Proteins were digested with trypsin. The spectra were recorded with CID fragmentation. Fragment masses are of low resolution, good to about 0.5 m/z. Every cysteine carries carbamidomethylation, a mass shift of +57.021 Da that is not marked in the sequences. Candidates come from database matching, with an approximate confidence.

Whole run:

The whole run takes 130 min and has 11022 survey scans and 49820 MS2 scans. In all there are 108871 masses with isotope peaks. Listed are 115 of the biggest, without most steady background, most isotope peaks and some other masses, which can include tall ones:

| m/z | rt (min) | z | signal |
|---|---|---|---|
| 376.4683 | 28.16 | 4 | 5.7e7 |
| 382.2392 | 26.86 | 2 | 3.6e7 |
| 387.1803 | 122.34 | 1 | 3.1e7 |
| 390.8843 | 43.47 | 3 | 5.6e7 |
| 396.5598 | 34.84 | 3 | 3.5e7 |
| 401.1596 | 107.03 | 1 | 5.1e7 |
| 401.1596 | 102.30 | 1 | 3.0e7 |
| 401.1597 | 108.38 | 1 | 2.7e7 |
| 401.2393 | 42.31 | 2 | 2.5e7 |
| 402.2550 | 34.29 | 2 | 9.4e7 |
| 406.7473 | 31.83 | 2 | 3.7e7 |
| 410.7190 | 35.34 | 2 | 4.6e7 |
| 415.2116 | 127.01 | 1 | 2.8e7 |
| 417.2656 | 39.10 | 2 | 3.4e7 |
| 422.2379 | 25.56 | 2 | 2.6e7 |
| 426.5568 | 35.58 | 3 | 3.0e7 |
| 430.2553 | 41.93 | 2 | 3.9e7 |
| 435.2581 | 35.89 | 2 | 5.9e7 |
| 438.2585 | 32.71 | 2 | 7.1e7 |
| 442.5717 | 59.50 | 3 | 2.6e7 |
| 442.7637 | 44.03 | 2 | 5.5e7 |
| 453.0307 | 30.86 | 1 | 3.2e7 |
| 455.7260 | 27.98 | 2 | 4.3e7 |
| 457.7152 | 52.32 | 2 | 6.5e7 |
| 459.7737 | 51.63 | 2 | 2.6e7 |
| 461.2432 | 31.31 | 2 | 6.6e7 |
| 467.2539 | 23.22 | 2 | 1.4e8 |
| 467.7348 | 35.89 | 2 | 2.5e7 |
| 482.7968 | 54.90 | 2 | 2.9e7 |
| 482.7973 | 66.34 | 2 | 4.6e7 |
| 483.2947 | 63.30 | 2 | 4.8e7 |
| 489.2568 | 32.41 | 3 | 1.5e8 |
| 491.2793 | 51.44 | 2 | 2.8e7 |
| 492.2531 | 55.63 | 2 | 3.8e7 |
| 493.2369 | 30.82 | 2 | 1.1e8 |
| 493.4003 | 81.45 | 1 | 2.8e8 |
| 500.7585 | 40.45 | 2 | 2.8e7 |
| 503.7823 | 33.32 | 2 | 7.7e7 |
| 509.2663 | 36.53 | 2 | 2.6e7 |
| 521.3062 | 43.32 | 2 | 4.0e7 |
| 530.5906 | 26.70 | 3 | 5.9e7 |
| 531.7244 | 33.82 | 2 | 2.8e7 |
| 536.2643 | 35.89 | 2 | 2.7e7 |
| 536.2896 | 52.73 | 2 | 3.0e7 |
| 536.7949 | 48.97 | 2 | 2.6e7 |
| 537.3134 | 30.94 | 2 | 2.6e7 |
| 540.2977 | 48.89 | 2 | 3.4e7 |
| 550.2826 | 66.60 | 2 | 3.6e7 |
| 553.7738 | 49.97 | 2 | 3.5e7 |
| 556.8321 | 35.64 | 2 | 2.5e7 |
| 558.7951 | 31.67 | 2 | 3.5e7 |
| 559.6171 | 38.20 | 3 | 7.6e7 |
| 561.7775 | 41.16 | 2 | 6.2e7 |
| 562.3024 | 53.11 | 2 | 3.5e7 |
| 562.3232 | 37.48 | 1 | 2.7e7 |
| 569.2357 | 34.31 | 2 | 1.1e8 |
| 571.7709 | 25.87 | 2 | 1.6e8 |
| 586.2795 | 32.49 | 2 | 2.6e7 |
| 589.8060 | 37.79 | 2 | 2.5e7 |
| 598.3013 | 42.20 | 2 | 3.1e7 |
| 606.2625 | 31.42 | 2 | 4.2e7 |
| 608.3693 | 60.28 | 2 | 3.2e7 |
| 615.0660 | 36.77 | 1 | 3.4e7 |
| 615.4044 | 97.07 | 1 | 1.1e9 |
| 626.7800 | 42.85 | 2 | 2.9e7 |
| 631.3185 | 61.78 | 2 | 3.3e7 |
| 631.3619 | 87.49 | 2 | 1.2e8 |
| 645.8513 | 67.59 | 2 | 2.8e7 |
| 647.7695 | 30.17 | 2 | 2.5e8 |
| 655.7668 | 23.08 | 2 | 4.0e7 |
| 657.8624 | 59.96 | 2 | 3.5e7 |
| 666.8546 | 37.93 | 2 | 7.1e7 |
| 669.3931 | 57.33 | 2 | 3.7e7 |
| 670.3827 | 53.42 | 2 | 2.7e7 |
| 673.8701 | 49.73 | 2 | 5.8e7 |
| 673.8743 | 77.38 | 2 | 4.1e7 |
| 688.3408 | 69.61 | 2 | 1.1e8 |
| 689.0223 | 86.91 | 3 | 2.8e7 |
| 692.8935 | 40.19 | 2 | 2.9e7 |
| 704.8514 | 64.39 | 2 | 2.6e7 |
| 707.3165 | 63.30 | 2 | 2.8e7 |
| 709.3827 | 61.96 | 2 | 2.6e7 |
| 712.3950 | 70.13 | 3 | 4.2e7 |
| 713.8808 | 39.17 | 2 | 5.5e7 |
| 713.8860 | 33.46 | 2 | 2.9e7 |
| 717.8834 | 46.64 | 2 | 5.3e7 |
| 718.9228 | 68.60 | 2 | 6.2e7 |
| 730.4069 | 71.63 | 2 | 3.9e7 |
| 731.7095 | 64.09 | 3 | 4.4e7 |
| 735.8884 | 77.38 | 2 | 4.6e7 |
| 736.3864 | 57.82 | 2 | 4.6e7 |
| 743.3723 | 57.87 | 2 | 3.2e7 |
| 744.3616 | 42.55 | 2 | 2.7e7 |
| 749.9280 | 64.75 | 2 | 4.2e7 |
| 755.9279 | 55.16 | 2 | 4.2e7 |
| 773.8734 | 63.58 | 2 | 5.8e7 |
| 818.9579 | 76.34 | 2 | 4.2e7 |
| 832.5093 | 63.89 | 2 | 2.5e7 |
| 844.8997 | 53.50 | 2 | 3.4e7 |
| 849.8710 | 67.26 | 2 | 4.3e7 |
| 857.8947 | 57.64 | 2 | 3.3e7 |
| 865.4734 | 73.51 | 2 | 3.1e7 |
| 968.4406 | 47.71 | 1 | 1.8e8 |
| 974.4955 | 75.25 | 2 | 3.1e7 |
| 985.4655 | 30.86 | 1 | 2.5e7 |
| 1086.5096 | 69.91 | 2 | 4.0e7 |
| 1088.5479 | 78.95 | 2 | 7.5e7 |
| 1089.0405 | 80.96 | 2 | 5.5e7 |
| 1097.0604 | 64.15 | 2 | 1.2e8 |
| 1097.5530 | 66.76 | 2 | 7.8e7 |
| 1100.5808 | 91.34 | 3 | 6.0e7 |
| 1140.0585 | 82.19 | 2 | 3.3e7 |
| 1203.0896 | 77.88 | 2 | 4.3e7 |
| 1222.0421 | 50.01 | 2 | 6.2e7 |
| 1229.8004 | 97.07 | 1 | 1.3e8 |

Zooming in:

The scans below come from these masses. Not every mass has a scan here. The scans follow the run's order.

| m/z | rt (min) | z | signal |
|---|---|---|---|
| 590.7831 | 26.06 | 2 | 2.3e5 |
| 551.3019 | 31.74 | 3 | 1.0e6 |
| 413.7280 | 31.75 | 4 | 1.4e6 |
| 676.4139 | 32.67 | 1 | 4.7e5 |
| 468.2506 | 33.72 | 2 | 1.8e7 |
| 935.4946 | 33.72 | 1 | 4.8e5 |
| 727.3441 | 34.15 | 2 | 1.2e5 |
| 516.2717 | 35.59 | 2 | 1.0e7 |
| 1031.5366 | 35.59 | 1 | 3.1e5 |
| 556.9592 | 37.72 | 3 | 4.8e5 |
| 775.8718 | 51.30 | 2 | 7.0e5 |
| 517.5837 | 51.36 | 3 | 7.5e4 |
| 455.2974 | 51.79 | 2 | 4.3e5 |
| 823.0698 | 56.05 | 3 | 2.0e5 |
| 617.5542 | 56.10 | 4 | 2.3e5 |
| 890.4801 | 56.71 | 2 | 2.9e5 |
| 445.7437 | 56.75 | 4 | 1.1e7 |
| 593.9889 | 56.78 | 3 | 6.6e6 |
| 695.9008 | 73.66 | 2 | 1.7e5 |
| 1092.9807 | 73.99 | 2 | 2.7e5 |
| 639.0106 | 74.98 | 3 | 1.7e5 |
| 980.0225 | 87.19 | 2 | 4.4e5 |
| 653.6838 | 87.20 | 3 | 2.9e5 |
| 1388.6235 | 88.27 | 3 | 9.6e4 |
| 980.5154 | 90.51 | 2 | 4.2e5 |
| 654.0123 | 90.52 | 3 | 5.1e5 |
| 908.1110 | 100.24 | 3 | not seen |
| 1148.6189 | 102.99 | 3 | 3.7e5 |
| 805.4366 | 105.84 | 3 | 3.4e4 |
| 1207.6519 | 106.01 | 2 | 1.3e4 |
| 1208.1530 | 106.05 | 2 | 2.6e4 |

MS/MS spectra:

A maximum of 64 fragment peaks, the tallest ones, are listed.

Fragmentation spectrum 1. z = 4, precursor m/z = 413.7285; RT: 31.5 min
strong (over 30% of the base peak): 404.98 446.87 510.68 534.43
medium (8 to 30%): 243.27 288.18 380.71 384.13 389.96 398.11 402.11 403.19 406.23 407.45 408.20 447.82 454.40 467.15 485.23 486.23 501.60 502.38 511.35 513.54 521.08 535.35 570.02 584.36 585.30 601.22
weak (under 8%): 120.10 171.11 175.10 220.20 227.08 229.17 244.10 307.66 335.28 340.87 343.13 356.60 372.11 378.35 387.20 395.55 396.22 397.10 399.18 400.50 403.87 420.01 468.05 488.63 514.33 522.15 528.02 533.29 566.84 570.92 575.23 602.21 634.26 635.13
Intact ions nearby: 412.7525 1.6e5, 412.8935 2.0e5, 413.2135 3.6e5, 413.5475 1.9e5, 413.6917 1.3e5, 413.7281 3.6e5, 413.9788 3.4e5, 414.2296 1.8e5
Fragment matches:
m/z 486.23: y4
m/z 403.19: y6++ +YR
m/z 446.87: y7++ +S
m/z 510.68: y8++ +Q
m/z 171.11: b2 +IG
m/z 398.11: b4 +NL
m/z 485.23: b5 +S
m/z 380.71: b7++ +FQ
m/z 120.10: immonium F
m/z 399.18: b4 iso1
Shortlist:
* IGNLSFQSYRPNKK (0.99)

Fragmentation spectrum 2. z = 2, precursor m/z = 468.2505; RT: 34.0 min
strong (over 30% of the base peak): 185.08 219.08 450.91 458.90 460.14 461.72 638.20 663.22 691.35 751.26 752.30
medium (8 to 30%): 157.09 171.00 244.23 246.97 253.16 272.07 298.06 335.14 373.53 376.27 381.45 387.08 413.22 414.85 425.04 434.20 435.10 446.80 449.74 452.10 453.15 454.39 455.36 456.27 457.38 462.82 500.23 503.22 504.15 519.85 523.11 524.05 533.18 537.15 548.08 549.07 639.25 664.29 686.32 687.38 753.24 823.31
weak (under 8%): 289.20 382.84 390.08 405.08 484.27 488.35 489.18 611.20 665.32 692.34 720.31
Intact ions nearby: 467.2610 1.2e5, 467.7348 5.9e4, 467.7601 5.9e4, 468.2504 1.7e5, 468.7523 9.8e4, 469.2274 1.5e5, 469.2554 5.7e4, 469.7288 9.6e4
Fragment matches:
m/z 289.20: y2 +NR
m/z 452.10: y3 +Y
m/z 523.11: y4 +A
m/z 638.20: y5 +D
m/z 751.26: y6 +L
m/z 376.27: y6++
m/z 185.08: b2 +LA
m/z 298.06: b3 +L
m/z 413.22: b4 +D
m/z 484.27: b5 +A
m/z 272.07: y2-NH3
m/z 157.09: a2 or y1-H2O
m/z 458.90: parent-H2O++
m/z 639.25: y5 iso1
m/z 752.30: y6 iso1
Shortlist:
* LALDAYNR (0.98)

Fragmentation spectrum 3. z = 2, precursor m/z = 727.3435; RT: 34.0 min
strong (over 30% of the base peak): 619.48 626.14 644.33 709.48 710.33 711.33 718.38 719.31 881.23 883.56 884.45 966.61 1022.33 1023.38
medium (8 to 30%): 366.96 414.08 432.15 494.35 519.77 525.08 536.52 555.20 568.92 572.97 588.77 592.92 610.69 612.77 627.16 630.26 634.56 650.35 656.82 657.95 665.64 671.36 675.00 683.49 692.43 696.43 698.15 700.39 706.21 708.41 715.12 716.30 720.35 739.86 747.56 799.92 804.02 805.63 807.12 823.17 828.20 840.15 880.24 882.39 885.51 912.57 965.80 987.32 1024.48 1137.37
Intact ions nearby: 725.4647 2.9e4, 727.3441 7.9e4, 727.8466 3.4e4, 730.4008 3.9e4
Fragment matches:
m/z 366.96: y3 +YGK
m/z 525.08: y5 +AS
m/z 626.14: y6 +T
m/z 1022.33: y10
m/z 568.92: y11++ +N
m/z 619.48: y12++ +T
m/z 432.15: b4
m/z 715.12: b7 +PEG
m/z 828.20: b8 +L
m/z 414.08: b4-H2O
m/z 698.15: b7-NH3
m/z 718.38: parent-H2O++
m/z 627.16: y6 iso1
m/z 1023.38: y10 iso1
Shortlist:
* TDTNPEGLTASYGK (0.99)

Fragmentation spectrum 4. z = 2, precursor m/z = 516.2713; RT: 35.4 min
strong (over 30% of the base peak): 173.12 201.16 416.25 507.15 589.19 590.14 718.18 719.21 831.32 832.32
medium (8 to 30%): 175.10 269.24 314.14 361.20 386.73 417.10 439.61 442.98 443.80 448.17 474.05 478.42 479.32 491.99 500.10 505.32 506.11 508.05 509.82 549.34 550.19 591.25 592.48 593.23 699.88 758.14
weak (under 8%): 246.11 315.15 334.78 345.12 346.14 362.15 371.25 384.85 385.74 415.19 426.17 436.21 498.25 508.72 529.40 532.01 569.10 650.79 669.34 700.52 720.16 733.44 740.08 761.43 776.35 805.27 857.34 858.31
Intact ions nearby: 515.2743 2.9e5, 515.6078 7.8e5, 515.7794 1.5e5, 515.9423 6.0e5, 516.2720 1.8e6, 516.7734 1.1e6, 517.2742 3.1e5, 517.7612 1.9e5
Fragment matches:
m/z 175.10: y1 +R
m/z 345.12: y3 +AV
m/z 474.05: y4 +E
m/z 589.19: y5 +D
m/z 718.18: y6 +E
m/z 831.32: y7 +L
m/z 416.25: y7++
m/z 201.16: b2 +SL
m/z 314.14: b3 +L
m/z 442.98: b4 +E
m/z 758.14: b7 +DEA
m/z 857.34: b8 +V
m/z 669.34: b6-H2O
m/z 173.12: a2
m/z 415.19: a4
m/z 507.15: parent-H2O++
m/z 719.21: y6 iso1
m/z 832.32: y7 iso1
Shortlist:
* SLLEDEAVR (0.99)

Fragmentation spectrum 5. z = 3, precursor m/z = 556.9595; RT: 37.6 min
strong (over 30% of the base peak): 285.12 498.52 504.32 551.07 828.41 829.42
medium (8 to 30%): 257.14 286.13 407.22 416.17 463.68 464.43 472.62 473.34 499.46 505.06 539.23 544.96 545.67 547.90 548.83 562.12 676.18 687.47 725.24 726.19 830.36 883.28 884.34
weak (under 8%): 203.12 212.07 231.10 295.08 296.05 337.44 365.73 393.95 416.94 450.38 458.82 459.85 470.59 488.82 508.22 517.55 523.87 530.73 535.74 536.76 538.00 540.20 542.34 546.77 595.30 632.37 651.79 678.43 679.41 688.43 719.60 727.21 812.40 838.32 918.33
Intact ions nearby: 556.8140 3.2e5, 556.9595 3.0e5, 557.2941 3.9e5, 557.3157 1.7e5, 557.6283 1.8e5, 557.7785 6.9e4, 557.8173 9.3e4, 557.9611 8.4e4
Fragment matches:
m/z 505.06: y4
m/z 562.12: y5 +G
m/z 725.24: y6 +Y
m/z 838.32: y7 +L
m/z 539.23: y9++ +HT
m/z 595.30: y10++ +L
m/z 651.79: y11++ +L
m/z 687.47: y12++ +A
m/z 504.32: y13+++ +H
m/z 296.05: b3 +TGH
m/z 365.73: b7++
m/z 416.17: b8++ +T
m/z 472.62: b9++ +L
m/z 407.22: b8-H2O++
m/z 463.68: b9-H2O++
m/z 551.07: parent-H2O+++
m/z 726.19: y6 iso1
Shortlist:
* TGHALLHTLYGQAMR (0.99)

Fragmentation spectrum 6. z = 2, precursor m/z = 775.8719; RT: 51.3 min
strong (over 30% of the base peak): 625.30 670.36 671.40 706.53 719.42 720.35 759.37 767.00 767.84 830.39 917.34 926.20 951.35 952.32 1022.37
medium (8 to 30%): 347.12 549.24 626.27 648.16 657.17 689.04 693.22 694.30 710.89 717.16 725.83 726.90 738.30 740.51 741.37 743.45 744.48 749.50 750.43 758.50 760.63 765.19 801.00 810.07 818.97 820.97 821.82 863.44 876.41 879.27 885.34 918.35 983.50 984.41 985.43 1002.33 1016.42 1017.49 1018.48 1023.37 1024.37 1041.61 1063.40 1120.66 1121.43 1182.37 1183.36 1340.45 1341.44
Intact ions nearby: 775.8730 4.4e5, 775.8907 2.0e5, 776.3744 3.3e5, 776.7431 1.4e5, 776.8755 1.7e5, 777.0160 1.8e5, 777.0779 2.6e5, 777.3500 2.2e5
Fragment matches:
m/z 347.12: y3 +TVK
m/z 549.24: y5 +MA
m/z 648.16: y6 +V
m/z 951.35: y9 +GDM
m/z 1022.37: y10 +A
m/z 1182.37: y11 +C
m/z 1340.45: y13 +SA
m/z 719.42: y14++ +P
m/z 657.17: b7
m/z 1002.33: b10 +DMV
m/z 876.41: y8-H2O
m/z 885.34: b9-H2O
m/z 767.00: parent-H2O++
m/z 952.32: y9 iso1
m/z 1023.37: y10 iso1
m/z 1183.36: y11 iso1
m/z 1341.44: y13 iso1
Shortlist:
* LPSACAGDMVMATVK (0.99)

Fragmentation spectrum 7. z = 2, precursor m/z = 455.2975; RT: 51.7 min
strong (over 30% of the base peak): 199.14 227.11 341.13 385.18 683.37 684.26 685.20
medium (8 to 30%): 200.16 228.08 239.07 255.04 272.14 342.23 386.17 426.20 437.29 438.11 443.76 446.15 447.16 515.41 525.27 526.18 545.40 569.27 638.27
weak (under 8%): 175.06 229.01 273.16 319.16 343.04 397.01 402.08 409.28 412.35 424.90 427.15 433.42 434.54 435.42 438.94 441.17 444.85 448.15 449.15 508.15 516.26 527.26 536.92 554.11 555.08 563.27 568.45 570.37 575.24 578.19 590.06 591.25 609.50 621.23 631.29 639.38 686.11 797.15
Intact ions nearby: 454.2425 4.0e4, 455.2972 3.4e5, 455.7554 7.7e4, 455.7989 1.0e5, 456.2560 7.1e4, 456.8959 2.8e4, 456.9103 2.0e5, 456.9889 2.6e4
Fragment matches:
m/z 175.06: y1 +R
m/z 272.14: y2 +P
m/z 385.18: y3 +L
m/z 569.27: y5 +LA
m/z 683.37: y6 +N
m/z 227.11: b2 +LI
m/z 341.13: b3 +N
m/z 525.27: b5 +LA
m/z 638.27: b6 +L
m/z 255.04: y2-NH3
m/z 437.29: b4-NH3
m/z 508.15: b5-NH3
m/z 199.14: a2
m/z 426.20: a4
m/z 446.15: parent-H2O++
m/z 386.17: y3 iso1
m/z 526.18: b5 iso1
m/z 570.37: y5 iso1
m/z 639.38: b6 iso1
Shortlist:
* LINLALPR (0.45)
* ILNLALPR (0.45)
Leucine and isoleucine cannot be told apart here.

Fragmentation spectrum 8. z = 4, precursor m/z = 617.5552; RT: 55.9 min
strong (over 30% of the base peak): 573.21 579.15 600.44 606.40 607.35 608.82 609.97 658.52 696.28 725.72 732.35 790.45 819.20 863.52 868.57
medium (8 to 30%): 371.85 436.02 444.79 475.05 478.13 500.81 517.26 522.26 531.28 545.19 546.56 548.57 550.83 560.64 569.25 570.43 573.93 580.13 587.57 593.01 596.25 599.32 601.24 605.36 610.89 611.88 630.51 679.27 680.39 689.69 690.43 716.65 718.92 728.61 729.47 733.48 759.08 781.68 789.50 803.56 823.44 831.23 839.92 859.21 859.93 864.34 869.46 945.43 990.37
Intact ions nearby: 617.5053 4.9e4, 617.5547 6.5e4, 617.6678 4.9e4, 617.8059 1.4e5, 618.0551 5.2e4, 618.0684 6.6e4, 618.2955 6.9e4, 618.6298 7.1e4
Fragment matches:
m/z 478.13: y4
m/z 579.15: y5 +T
m/z 725.72: y12++
m/z 790.45: y13++ +E
m/z 839.92: y14++ +V
m/z 868.57: y15++ +G
m/z 789.50: b7
m/z 863.52: b15++
m/z 732.35: b6 or b13++
m/z 580.13: y5 iso1
Shortlist:
* KYEPTIGVEVHPLDFYTNCGK (0.90)

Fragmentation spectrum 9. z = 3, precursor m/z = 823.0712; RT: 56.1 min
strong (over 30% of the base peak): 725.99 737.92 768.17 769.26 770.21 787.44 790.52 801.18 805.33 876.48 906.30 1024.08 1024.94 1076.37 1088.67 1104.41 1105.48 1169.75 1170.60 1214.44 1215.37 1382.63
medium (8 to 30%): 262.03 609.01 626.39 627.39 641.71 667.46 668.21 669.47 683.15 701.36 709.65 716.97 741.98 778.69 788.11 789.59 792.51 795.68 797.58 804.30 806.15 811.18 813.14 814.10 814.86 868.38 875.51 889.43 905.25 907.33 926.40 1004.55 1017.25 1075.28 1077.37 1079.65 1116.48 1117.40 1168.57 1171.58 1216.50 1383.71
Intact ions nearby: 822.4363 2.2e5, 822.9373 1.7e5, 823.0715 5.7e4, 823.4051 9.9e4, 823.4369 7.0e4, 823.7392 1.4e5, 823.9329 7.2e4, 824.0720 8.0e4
Same neutral mass as scan 8, at another charge and at about the same time. The peaks in common include that scan's y12++, y13++ and y15++.
Fragment matches:
m/z 889.43: y7
m/z 1004.55: y8 +D
m/z 1214.44: y10 +PL
m/z 725.99: y12++ +VH
m/z 790.52: y13++ +E
m/z 868.38: y15++ +GV
m/z 1024.08: y18++ +PTI
m/z 683.15: y18+++
m/z 1088.67: y19++ +E
m/z 1116.48: b10
m/z 627.39: b11++ +H
m/z 716.97: y12-H2O++
m/z 1079.65: y19-H2O++
m/z 1215.37: y10 iso1
Shortlist:
* KYEPTIGVEVHPLDFYTNCGK (0.99)

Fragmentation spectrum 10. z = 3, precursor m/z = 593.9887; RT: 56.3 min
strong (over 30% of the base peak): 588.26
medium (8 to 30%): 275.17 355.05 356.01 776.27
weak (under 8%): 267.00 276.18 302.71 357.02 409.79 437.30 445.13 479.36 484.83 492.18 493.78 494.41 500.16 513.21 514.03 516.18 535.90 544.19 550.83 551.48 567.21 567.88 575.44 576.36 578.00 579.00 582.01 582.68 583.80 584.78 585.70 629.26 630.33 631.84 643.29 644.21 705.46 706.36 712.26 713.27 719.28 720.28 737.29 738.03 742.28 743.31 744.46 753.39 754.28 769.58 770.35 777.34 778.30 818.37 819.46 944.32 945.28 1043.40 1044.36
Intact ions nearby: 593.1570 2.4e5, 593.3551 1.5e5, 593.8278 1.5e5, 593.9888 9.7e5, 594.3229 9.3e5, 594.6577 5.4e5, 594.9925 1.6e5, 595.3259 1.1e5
Fragment matches:
m/z 275.17: y2 +KK
m/z 818.37: y7
m/z 776.27: b6-H2O
m/z 588.26: parent-H2O+++
m/z 819.46: y7 iso1
Shortlist:
* EIKFEFPAVDTLDKK (0.99)

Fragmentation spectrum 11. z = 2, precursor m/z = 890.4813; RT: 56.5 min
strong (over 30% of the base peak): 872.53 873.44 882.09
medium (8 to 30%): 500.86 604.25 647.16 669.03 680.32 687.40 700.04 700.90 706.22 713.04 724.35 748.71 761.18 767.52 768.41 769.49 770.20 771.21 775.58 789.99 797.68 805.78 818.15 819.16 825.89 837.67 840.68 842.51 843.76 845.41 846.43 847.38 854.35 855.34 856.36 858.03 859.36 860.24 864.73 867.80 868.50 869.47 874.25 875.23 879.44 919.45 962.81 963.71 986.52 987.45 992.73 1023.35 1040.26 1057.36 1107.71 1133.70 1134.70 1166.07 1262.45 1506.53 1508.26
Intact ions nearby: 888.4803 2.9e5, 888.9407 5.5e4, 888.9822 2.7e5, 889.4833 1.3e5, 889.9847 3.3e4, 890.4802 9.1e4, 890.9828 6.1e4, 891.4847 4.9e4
Fragment matches:
m/z 604.25: y5
m/z 986.52: y9
m/z 1133.70: y10 +F
m/z 872.53: y8-NH3
m/z 873.44: y8-NH3 iso1
m/z 987.45: y9 iso1
m/z 1134.70: y10 iso1
Shortlist:
* EIKFEFPAVDTLDKK (0.98)

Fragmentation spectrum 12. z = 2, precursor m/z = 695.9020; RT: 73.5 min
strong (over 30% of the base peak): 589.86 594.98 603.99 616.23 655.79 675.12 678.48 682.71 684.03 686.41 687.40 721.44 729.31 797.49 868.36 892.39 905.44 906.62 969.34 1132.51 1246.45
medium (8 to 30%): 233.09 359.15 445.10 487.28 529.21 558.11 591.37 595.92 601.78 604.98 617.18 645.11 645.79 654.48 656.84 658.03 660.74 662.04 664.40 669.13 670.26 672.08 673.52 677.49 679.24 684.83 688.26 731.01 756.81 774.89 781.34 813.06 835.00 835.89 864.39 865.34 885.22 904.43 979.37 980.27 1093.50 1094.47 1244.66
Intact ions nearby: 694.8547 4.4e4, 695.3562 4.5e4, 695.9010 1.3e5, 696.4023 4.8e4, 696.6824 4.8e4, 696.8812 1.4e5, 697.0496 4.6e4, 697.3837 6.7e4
Fragment matches:
m/z 359.15: y3 +LVK
m/z 487.28: y4 +Q
m/z 616.23: y5 +E
m/z 729.31: y6 +L
m/z 892.39: y7 +Y
m/z 979.37: y8 +S
m/z 1093.50: y9 +N
m/z 603.99: y10++ +I
m/z 904.43: b8
m/z 1244.66: b11 +QLV
m/z 686.41: parent-H2O++
m/z 1094.47: y9 iso1
Shortlist:
* LAINSYLEQLVK (0.99)

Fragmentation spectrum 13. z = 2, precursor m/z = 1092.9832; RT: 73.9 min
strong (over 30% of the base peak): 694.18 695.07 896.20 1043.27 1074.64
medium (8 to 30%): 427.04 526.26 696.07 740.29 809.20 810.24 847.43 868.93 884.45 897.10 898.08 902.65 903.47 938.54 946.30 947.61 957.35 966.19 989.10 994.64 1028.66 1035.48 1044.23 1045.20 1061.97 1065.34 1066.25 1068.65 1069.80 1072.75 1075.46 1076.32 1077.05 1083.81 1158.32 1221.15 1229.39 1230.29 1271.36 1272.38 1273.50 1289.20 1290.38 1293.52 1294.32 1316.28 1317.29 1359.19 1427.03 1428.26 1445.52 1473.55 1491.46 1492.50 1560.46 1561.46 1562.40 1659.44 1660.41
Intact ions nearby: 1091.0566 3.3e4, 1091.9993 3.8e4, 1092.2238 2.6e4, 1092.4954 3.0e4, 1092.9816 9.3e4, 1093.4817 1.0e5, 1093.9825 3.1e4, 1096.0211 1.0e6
Fragment matches:
m/z 694.18: y5
m/z 809.20: y6 +D
m/z 896.20: y7 +S
m/z 1043.27: y8 +F
m/z 1229.39: y9 +W
m/z 1316.28: y10 +S
m/z 1445.52: y11 +E
m/z 1560.46: y12 +D
m/z 1659.44: y13 +V
m/z 427.04: b4
m/z 526.26: b5 +V
m/z 740.29: b7 +VD
m/z 1491.46: b13
m/z 1473.55: b13-H2O
m/z 1083.81: parent-H2O++
m/z 695.07: y5 iso1
m/z 810.24: y6 iso1
m/z 897.10: y7 iso1
m/z 1044.23: y8 iso1
m/z 1230.29: y9 iso1
m/z 1317.29: y10 iso1
m/z 1492.50: b13 iso1
m/z 1561.46: y12 iso1
m/z 1660.41: y13 iso1
Shortlist:
* TPEVVVDESWFSDPDFCR (0.99)

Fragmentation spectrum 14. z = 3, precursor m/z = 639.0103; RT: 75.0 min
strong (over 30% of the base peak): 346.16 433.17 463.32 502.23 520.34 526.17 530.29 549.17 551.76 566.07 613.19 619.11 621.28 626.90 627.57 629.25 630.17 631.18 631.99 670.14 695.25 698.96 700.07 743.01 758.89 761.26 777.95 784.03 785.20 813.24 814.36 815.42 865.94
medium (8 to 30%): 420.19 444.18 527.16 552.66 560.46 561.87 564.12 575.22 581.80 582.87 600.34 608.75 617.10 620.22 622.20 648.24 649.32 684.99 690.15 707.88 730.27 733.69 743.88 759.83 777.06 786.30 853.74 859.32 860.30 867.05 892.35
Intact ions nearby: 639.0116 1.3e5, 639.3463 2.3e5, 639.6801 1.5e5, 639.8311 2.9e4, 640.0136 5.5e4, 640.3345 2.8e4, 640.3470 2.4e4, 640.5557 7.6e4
Fragment matches:
m/z 526.17: y6
m/z 613.19: y7 +S
m/z 670.14: y8 +G
m/z 785.20: y9 +D
m/z 502.23: y11++ +FA
m/z 551.76: y12++ +V
m/z 629.25: b6
m/z 813.24: b8 +AI
m/z 566.07: b11++ +VFA
m/z 695.25: b14++ +DGS
m/z 530.29: b10++ or b5
m/z 527.16: y6 iso1
m/z 786.30: y9 iso1
Shortlist:
* LSSELVAIVFADGSPAGGPK (0.99)

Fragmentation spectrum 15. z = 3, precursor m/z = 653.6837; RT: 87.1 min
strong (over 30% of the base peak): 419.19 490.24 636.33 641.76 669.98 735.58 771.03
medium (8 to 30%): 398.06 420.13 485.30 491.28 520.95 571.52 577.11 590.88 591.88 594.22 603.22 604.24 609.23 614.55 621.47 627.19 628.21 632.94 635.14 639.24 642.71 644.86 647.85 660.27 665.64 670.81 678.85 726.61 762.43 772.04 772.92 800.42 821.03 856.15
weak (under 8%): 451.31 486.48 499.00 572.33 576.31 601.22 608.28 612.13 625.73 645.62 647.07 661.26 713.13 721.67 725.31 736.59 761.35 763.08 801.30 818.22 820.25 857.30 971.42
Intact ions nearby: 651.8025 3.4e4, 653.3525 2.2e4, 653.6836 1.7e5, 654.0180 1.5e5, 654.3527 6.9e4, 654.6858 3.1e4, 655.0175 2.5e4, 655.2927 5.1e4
Fragment matches:
m/z 419.19: y3 +PFR
m/z 490.24: y4 +A
m/z 603.22: y5 +I
m/z 660.27: y6 +G
m/z 761.35: y7 +T
m/z 398.06: b4
m/z 499.00: b5 +T
m/z 612.13: b6 +I
m/z 725.31: b7 +I
m/z 485.30: b9++ +ML
m/z 520.95: b10++ +A
m/z 678.85: b14++
m/z 735.58: b15++ +I
m/z 771.03: b16++ +A
m/z 594.22: b6-H2O
m/z 590.88: b12-H2O++
m/z 669.98: b14-H2O++
m/z 647.85: parent-H2O+++
m/z 420.13: y3 iso1
m/z 491.28: y4 iso1
m/z 604.24: y5 iso1
m/z 661.26: y6 iso1
Shortlist:
* DPNATIIMLATGTGIAPFR (0.99)

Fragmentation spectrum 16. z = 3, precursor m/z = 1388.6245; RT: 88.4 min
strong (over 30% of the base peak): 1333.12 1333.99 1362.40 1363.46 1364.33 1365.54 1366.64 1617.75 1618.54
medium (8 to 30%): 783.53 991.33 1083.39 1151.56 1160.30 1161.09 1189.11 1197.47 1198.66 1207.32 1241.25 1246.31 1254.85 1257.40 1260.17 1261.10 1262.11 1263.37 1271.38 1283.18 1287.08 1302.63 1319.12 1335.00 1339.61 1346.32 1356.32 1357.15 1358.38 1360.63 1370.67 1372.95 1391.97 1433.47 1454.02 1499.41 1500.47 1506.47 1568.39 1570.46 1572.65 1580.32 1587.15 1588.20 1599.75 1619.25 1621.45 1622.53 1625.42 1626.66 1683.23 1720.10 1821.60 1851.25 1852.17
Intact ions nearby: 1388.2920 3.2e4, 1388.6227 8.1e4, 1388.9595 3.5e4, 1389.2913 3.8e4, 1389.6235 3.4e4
Fragment matches:
m/z 991.33: y8
m/z 1151.56: y9 +C
m/z 1363.46: y11 +PD
m/z 1622.53: y14 +STA
m/z 1254.85: y22++
m/z 1333.12: y23++ +R
m/z 1454.02: y26++ +GAI
m/z 1568.39: y28++ +ND
m/z 1160.30: y31+++ +DID
m/z 1821.60: y32++ +Y
m/z 1257.40: b11
m/z 1083.39: b20++
m/z 1271.38: b23++ +DLF
m/z 1365.54: b25++ +ST
m/z 1506.47: b28++ +APD
m/z 1587.15: b29++ +C
m/z 1197.47: b22++ or y21-H2O++
m/z 1364.33: y11 iso1
Shortlist:
* GVFSMYDIDNDGAIRPADVEDLFSTAPDCPWN(+0.98)EGPYK picked at isotope +1 (0.65)

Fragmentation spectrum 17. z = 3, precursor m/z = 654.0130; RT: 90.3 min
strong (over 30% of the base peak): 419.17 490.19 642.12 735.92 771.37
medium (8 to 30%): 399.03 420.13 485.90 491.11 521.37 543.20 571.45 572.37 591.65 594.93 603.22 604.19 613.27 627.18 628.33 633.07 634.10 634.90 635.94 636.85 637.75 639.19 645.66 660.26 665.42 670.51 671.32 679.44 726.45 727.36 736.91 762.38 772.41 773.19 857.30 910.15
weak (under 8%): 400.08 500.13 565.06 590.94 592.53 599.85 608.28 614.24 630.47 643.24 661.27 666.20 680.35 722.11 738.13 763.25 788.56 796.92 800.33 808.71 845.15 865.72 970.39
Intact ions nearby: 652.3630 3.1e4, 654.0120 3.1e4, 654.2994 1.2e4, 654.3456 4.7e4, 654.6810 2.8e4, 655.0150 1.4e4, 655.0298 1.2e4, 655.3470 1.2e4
Relative to scan 15, the neutral mass is about 0.99 Da heavier. Recurring here: that scan's b10++, b15++, b16++, y3, y4, y5 and y6.
Fragment matches:
m/z 419.17: y3 +PFR
m/z 490.19: y4 +A
m/z 603.22: y5 +I
m/z 660.26: y6 +G
m/z 399.03: b4
m/z 500.13: b5 +T
m/z 613.27: b6 +I
m/z 726.45: b7 +I
m/z 857.30: b8 +M
m/z 970.39: b9 +L
m/z 485.90: b9++
m/z 521.37: b10++ +A
m/z 679.44: b14++
m/z 735.92: b15++ +I
m/z 771.37: b16++ +A
m/z 800.33: y8-H2O
m/z 642.12: b13-H2O++ or y6-H2O
m/z 420.13: y3 iso1
m/z 491.11: y4 iso1
Shortlist:
* DPN(+0.98)ATIIMLATGTGIAPFR (0.90)

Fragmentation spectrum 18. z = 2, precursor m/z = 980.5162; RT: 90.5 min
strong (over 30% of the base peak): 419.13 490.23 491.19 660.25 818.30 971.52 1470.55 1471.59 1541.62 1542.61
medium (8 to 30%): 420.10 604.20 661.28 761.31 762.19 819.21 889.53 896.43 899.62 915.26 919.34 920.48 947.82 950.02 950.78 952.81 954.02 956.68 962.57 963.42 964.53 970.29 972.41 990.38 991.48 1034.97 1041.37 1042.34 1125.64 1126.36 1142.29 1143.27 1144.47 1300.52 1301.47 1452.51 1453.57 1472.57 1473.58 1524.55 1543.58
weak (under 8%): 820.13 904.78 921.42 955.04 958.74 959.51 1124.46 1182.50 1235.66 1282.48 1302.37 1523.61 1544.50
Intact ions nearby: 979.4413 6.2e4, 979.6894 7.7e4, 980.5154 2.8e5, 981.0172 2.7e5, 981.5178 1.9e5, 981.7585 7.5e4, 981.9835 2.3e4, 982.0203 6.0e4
Fragment matches:
m/z 419.13: y3 +PFR
m/z 490.23: y4 +A
m/z 660.25: y6 +GI
m/z 761.31: y7 +T
m/z 818.30: y8 +G
m/z 919.34: y9 +T
m/z 990.38: y10 +A
m/z 970.29: b9
m/z 1041.37: b10 +A
m/z 1300.52: b13 +TGT
m/z 1470.55: b15 +GI
m/z 1541.62: b16 +A
m/z 1124.46: b11-H2O
m/z 1182.50: b12-NH3
m/z 1282.48: b13-H2O
m/z 1453.57: b15-NH3
m/z 1523.61: b16-H2O
m/z 1524.55: b16-NH3
m/z 971.52: parent-H2O++
m/z 420.10: y3 iso1
m/z 491.19: y4 iso1
m/z 661.28: y6 iso1
m/z 762.19: y7 iso1
m/z 819.21: y8 iso1
m/z 1042.34: b10 iso1
m/z 1301.47: b13 iso1
m/z 1542.61: b16 iso1
Shortlist:
* DPN(+0.98)ATIIMLATGTGIAPFR (0.30)

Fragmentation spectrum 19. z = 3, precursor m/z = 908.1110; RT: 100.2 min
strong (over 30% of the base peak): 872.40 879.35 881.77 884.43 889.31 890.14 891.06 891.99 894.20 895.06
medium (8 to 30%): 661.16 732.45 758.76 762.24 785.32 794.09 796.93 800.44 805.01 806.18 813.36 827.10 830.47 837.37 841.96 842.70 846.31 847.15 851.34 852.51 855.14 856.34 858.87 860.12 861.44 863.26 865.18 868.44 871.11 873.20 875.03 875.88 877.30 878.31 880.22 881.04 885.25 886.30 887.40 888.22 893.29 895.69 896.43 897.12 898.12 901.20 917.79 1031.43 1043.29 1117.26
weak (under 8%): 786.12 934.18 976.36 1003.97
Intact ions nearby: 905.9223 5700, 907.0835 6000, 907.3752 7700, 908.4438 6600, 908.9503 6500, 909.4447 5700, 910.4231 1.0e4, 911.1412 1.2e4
Fragment matches: none
Shortlist: no confident match

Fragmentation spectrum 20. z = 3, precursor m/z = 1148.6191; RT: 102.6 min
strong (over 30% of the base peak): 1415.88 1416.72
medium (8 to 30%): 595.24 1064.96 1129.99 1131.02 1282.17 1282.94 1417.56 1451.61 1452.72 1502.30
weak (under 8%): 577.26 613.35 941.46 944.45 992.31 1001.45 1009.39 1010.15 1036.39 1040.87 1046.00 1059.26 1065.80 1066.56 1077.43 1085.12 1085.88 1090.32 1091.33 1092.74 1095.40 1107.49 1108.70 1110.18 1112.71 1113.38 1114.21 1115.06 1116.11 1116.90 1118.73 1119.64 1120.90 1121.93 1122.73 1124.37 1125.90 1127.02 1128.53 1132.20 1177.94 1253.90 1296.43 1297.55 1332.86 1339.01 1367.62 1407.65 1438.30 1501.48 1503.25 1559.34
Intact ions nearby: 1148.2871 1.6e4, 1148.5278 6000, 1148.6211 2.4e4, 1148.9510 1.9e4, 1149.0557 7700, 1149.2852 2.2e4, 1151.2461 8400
Fragment matches:
m/z 1282.17: y23++
m/z 1415.88: y26++ +PGL
m/z 1451.61: y27++ +A
m/z 613.35: b6
m/z 595.24: b6-H2O
Shortlist:
* TLLITAPGLGQYISGAILFEETLYQTTTDGKK picked at isotope +1 (0.80)
* TLLITAPGLGQYISGAILFEETLYQ(+0.98)TTTDGKK (0.05)
Deamidation and a 13C precursor both add about 1 Da.

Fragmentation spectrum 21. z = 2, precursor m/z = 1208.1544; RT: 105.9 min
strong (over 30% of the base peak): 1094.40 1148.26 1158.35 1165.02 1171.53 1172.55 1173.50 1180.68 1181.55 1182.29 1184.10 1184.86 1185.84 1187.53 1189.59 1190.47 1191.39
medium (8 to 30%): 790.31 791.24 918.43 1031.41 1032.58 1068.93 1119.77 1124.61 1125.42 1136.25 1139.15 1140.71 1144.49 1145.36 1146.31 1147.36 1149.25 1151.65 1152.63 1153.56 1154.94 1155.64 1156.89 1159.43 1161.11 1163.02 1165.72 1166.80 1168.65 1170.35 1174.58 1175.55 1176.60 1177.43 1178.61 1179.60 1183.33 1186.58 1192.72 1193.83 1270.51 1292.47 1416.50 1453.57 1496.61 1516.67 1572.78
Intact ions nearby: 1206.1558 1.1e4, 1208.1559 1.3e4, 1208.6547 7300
Fragment matches:
m/z 790.31: y8
m/z 918.43: y9 +Q
m/z 1031.41: y10 +L
m/z 1144.49: y11 +L
m/z 1516.67: y15
m/z 1094.40: y21++
m/z 1270.51: b12
m/z 1181.55: b11-H2O
m/z 1032.58: y10 iso1
Shortlist:
* NIWANDLATSLALLQSLEGTVGK picked at isotope +1 (0.55)
* APTLTSNSFLLSTTPHPRLSFK (0.05)
Different peptides fit this precursor.

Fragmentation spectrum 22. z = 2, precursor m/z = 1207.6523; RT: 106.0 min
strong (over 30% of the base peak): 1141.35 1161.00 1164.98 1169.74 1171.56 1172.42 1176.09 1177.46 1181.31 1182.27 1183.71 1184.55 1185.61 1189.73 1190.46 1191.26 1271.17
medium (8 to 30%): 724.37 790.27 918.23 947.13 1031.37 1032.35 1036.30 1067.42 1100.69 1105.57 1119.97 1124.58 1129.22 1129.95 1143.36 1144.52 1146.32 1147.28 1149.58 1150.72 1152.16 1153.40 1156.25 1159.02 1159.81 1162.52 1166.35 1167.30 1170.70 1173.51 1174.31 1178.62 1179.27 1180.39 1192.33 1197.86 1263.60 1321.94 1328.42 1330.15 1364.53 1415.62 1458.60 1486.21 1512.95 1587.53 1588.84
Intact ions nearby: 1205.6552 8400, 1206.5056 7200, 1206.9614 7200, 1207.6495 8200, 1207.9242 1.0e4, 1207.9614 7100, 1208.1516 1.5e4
Fragment matches:
m/z 790.27: y8
m/z 1031.37: y10 +LQ
m/z 1144.52: y11 +L
m/z 1415.62: y14 +SLA
m/z 1150.72: y22++
Shortlist:
* NIWANDLATSLALLQSLEGTVGK (0.90)

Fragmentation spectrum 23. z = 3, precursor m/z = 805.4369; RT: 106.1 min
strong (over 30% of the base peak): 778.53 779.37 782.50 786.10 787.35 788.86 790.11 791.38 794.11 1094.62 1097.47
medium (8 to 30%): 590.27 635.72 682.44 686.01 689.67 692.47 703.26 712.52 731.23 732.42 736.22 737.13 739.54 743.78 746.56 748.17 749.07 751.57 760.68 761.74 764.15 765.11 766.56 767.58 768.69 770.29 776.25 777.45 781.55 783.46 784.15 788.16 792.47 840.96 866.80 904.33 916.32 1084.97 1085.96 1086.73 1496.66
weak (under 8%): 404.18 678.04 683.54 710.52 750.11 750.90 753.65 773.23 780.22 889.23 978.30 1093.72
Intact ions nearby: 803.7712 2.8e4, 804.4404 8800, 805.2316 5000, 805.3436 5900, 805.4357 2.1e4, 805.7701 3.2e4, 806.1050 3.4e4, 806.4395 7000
Fragment matches:
m/z 404.18: y4
m/z 590.27: y6 +EG
m/z 703.26: y7 +L
m/z 790.11: y8 +S
m/z 794.11: y16++
m/z 635.72: b12++
m/z 692.47: b13++ +L
m/z 1496.66: b14 +L
m/z 1097.47: b21-H2O++
Shortlist:
* NIWANDLATSLALLQSLEGTVGK (0.90)

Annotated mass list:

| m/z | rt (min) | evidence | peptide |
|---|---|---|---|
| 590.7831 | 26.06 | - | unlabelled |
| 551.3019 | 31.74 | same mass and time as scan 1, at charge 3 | IGNLSFQSYRPNKK |
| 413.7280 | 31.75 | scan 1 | IGNLSFQSYRPNKK |
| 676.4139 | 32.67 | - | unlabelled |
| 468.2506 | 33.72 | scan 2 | LALDAYNR |
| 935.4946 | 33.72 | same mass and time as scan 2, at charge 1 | LALDAYNR |
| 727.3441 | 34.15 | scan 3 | TDTNPEGLTASYGK |
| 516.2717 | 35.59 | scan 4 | SLLEDEAVR |
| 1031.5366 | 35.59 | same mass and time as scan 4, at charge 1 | SLLEDEAVR |
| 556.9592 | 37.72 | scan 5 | TGHALLHTLYGQAMR |
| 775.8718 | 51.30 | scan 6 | LPSACAGDMVMATVK |
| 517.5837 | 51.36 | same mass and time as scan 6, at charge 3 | LPSACAGDMVMATVK |
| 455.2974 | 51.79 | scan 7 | LINLALPR (I or L uncertain) |
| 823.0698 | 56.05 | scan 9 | KYEPTIGVEVHPLDFYTNCGK |
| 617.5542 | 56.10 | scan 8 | KYEPTIGVEVHPLDFYTNCGK |
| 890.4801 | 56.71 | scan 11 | EIKFEFPAVDTLDKK |
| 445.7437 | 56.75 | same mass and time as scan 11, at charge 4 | EIKFEFPAVDTLDKK |
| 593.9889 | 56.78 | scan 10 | EIKFEFPAVDTLDKK |
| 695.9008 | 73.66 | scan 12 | LAINSYLEQLVK |
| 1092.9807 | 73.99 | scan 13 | TPEVVVDESWFSDPDFCR |
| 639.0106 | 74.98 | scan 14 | LSSELVAIVFADGSPAGGPK |
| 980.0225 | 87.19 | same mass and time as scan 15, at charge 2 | DPNATIIMLATGTGIAPFR |
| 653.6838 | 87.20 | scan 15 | DPNATIIMLATGTGIAPFR |
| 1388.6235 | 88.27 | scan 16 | GVFSMYDIDNDGAIRPADVEDLFSTAPDCPWN(+0.98)EGPYK picked at isotope +1 (uncertain) |
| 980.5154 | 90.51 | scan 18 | DPN(+0.98)ATIIMLATGTGIAPFR (only a guess) |
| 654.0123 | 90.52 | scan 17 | DPN(+0.98)ATIIMLATGTGIAPFR |
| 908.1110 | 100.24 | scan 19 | unlabelled |
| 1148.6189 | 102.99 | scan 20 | TLLITAPGLGQYISGAILFEETLYQTTTDGKK picked at isotope +1 (uncertain) |
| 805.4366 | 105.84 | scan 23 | NIWANDLATSLALLQSLEGTVGK |
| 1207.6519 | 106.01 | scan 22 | NIWANDLATSLALLQSLEGTVGK |
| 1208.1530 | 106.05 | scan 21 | NIWANDLATSLALLQSLEGTVGK picked at isotope +1 (uncertain) |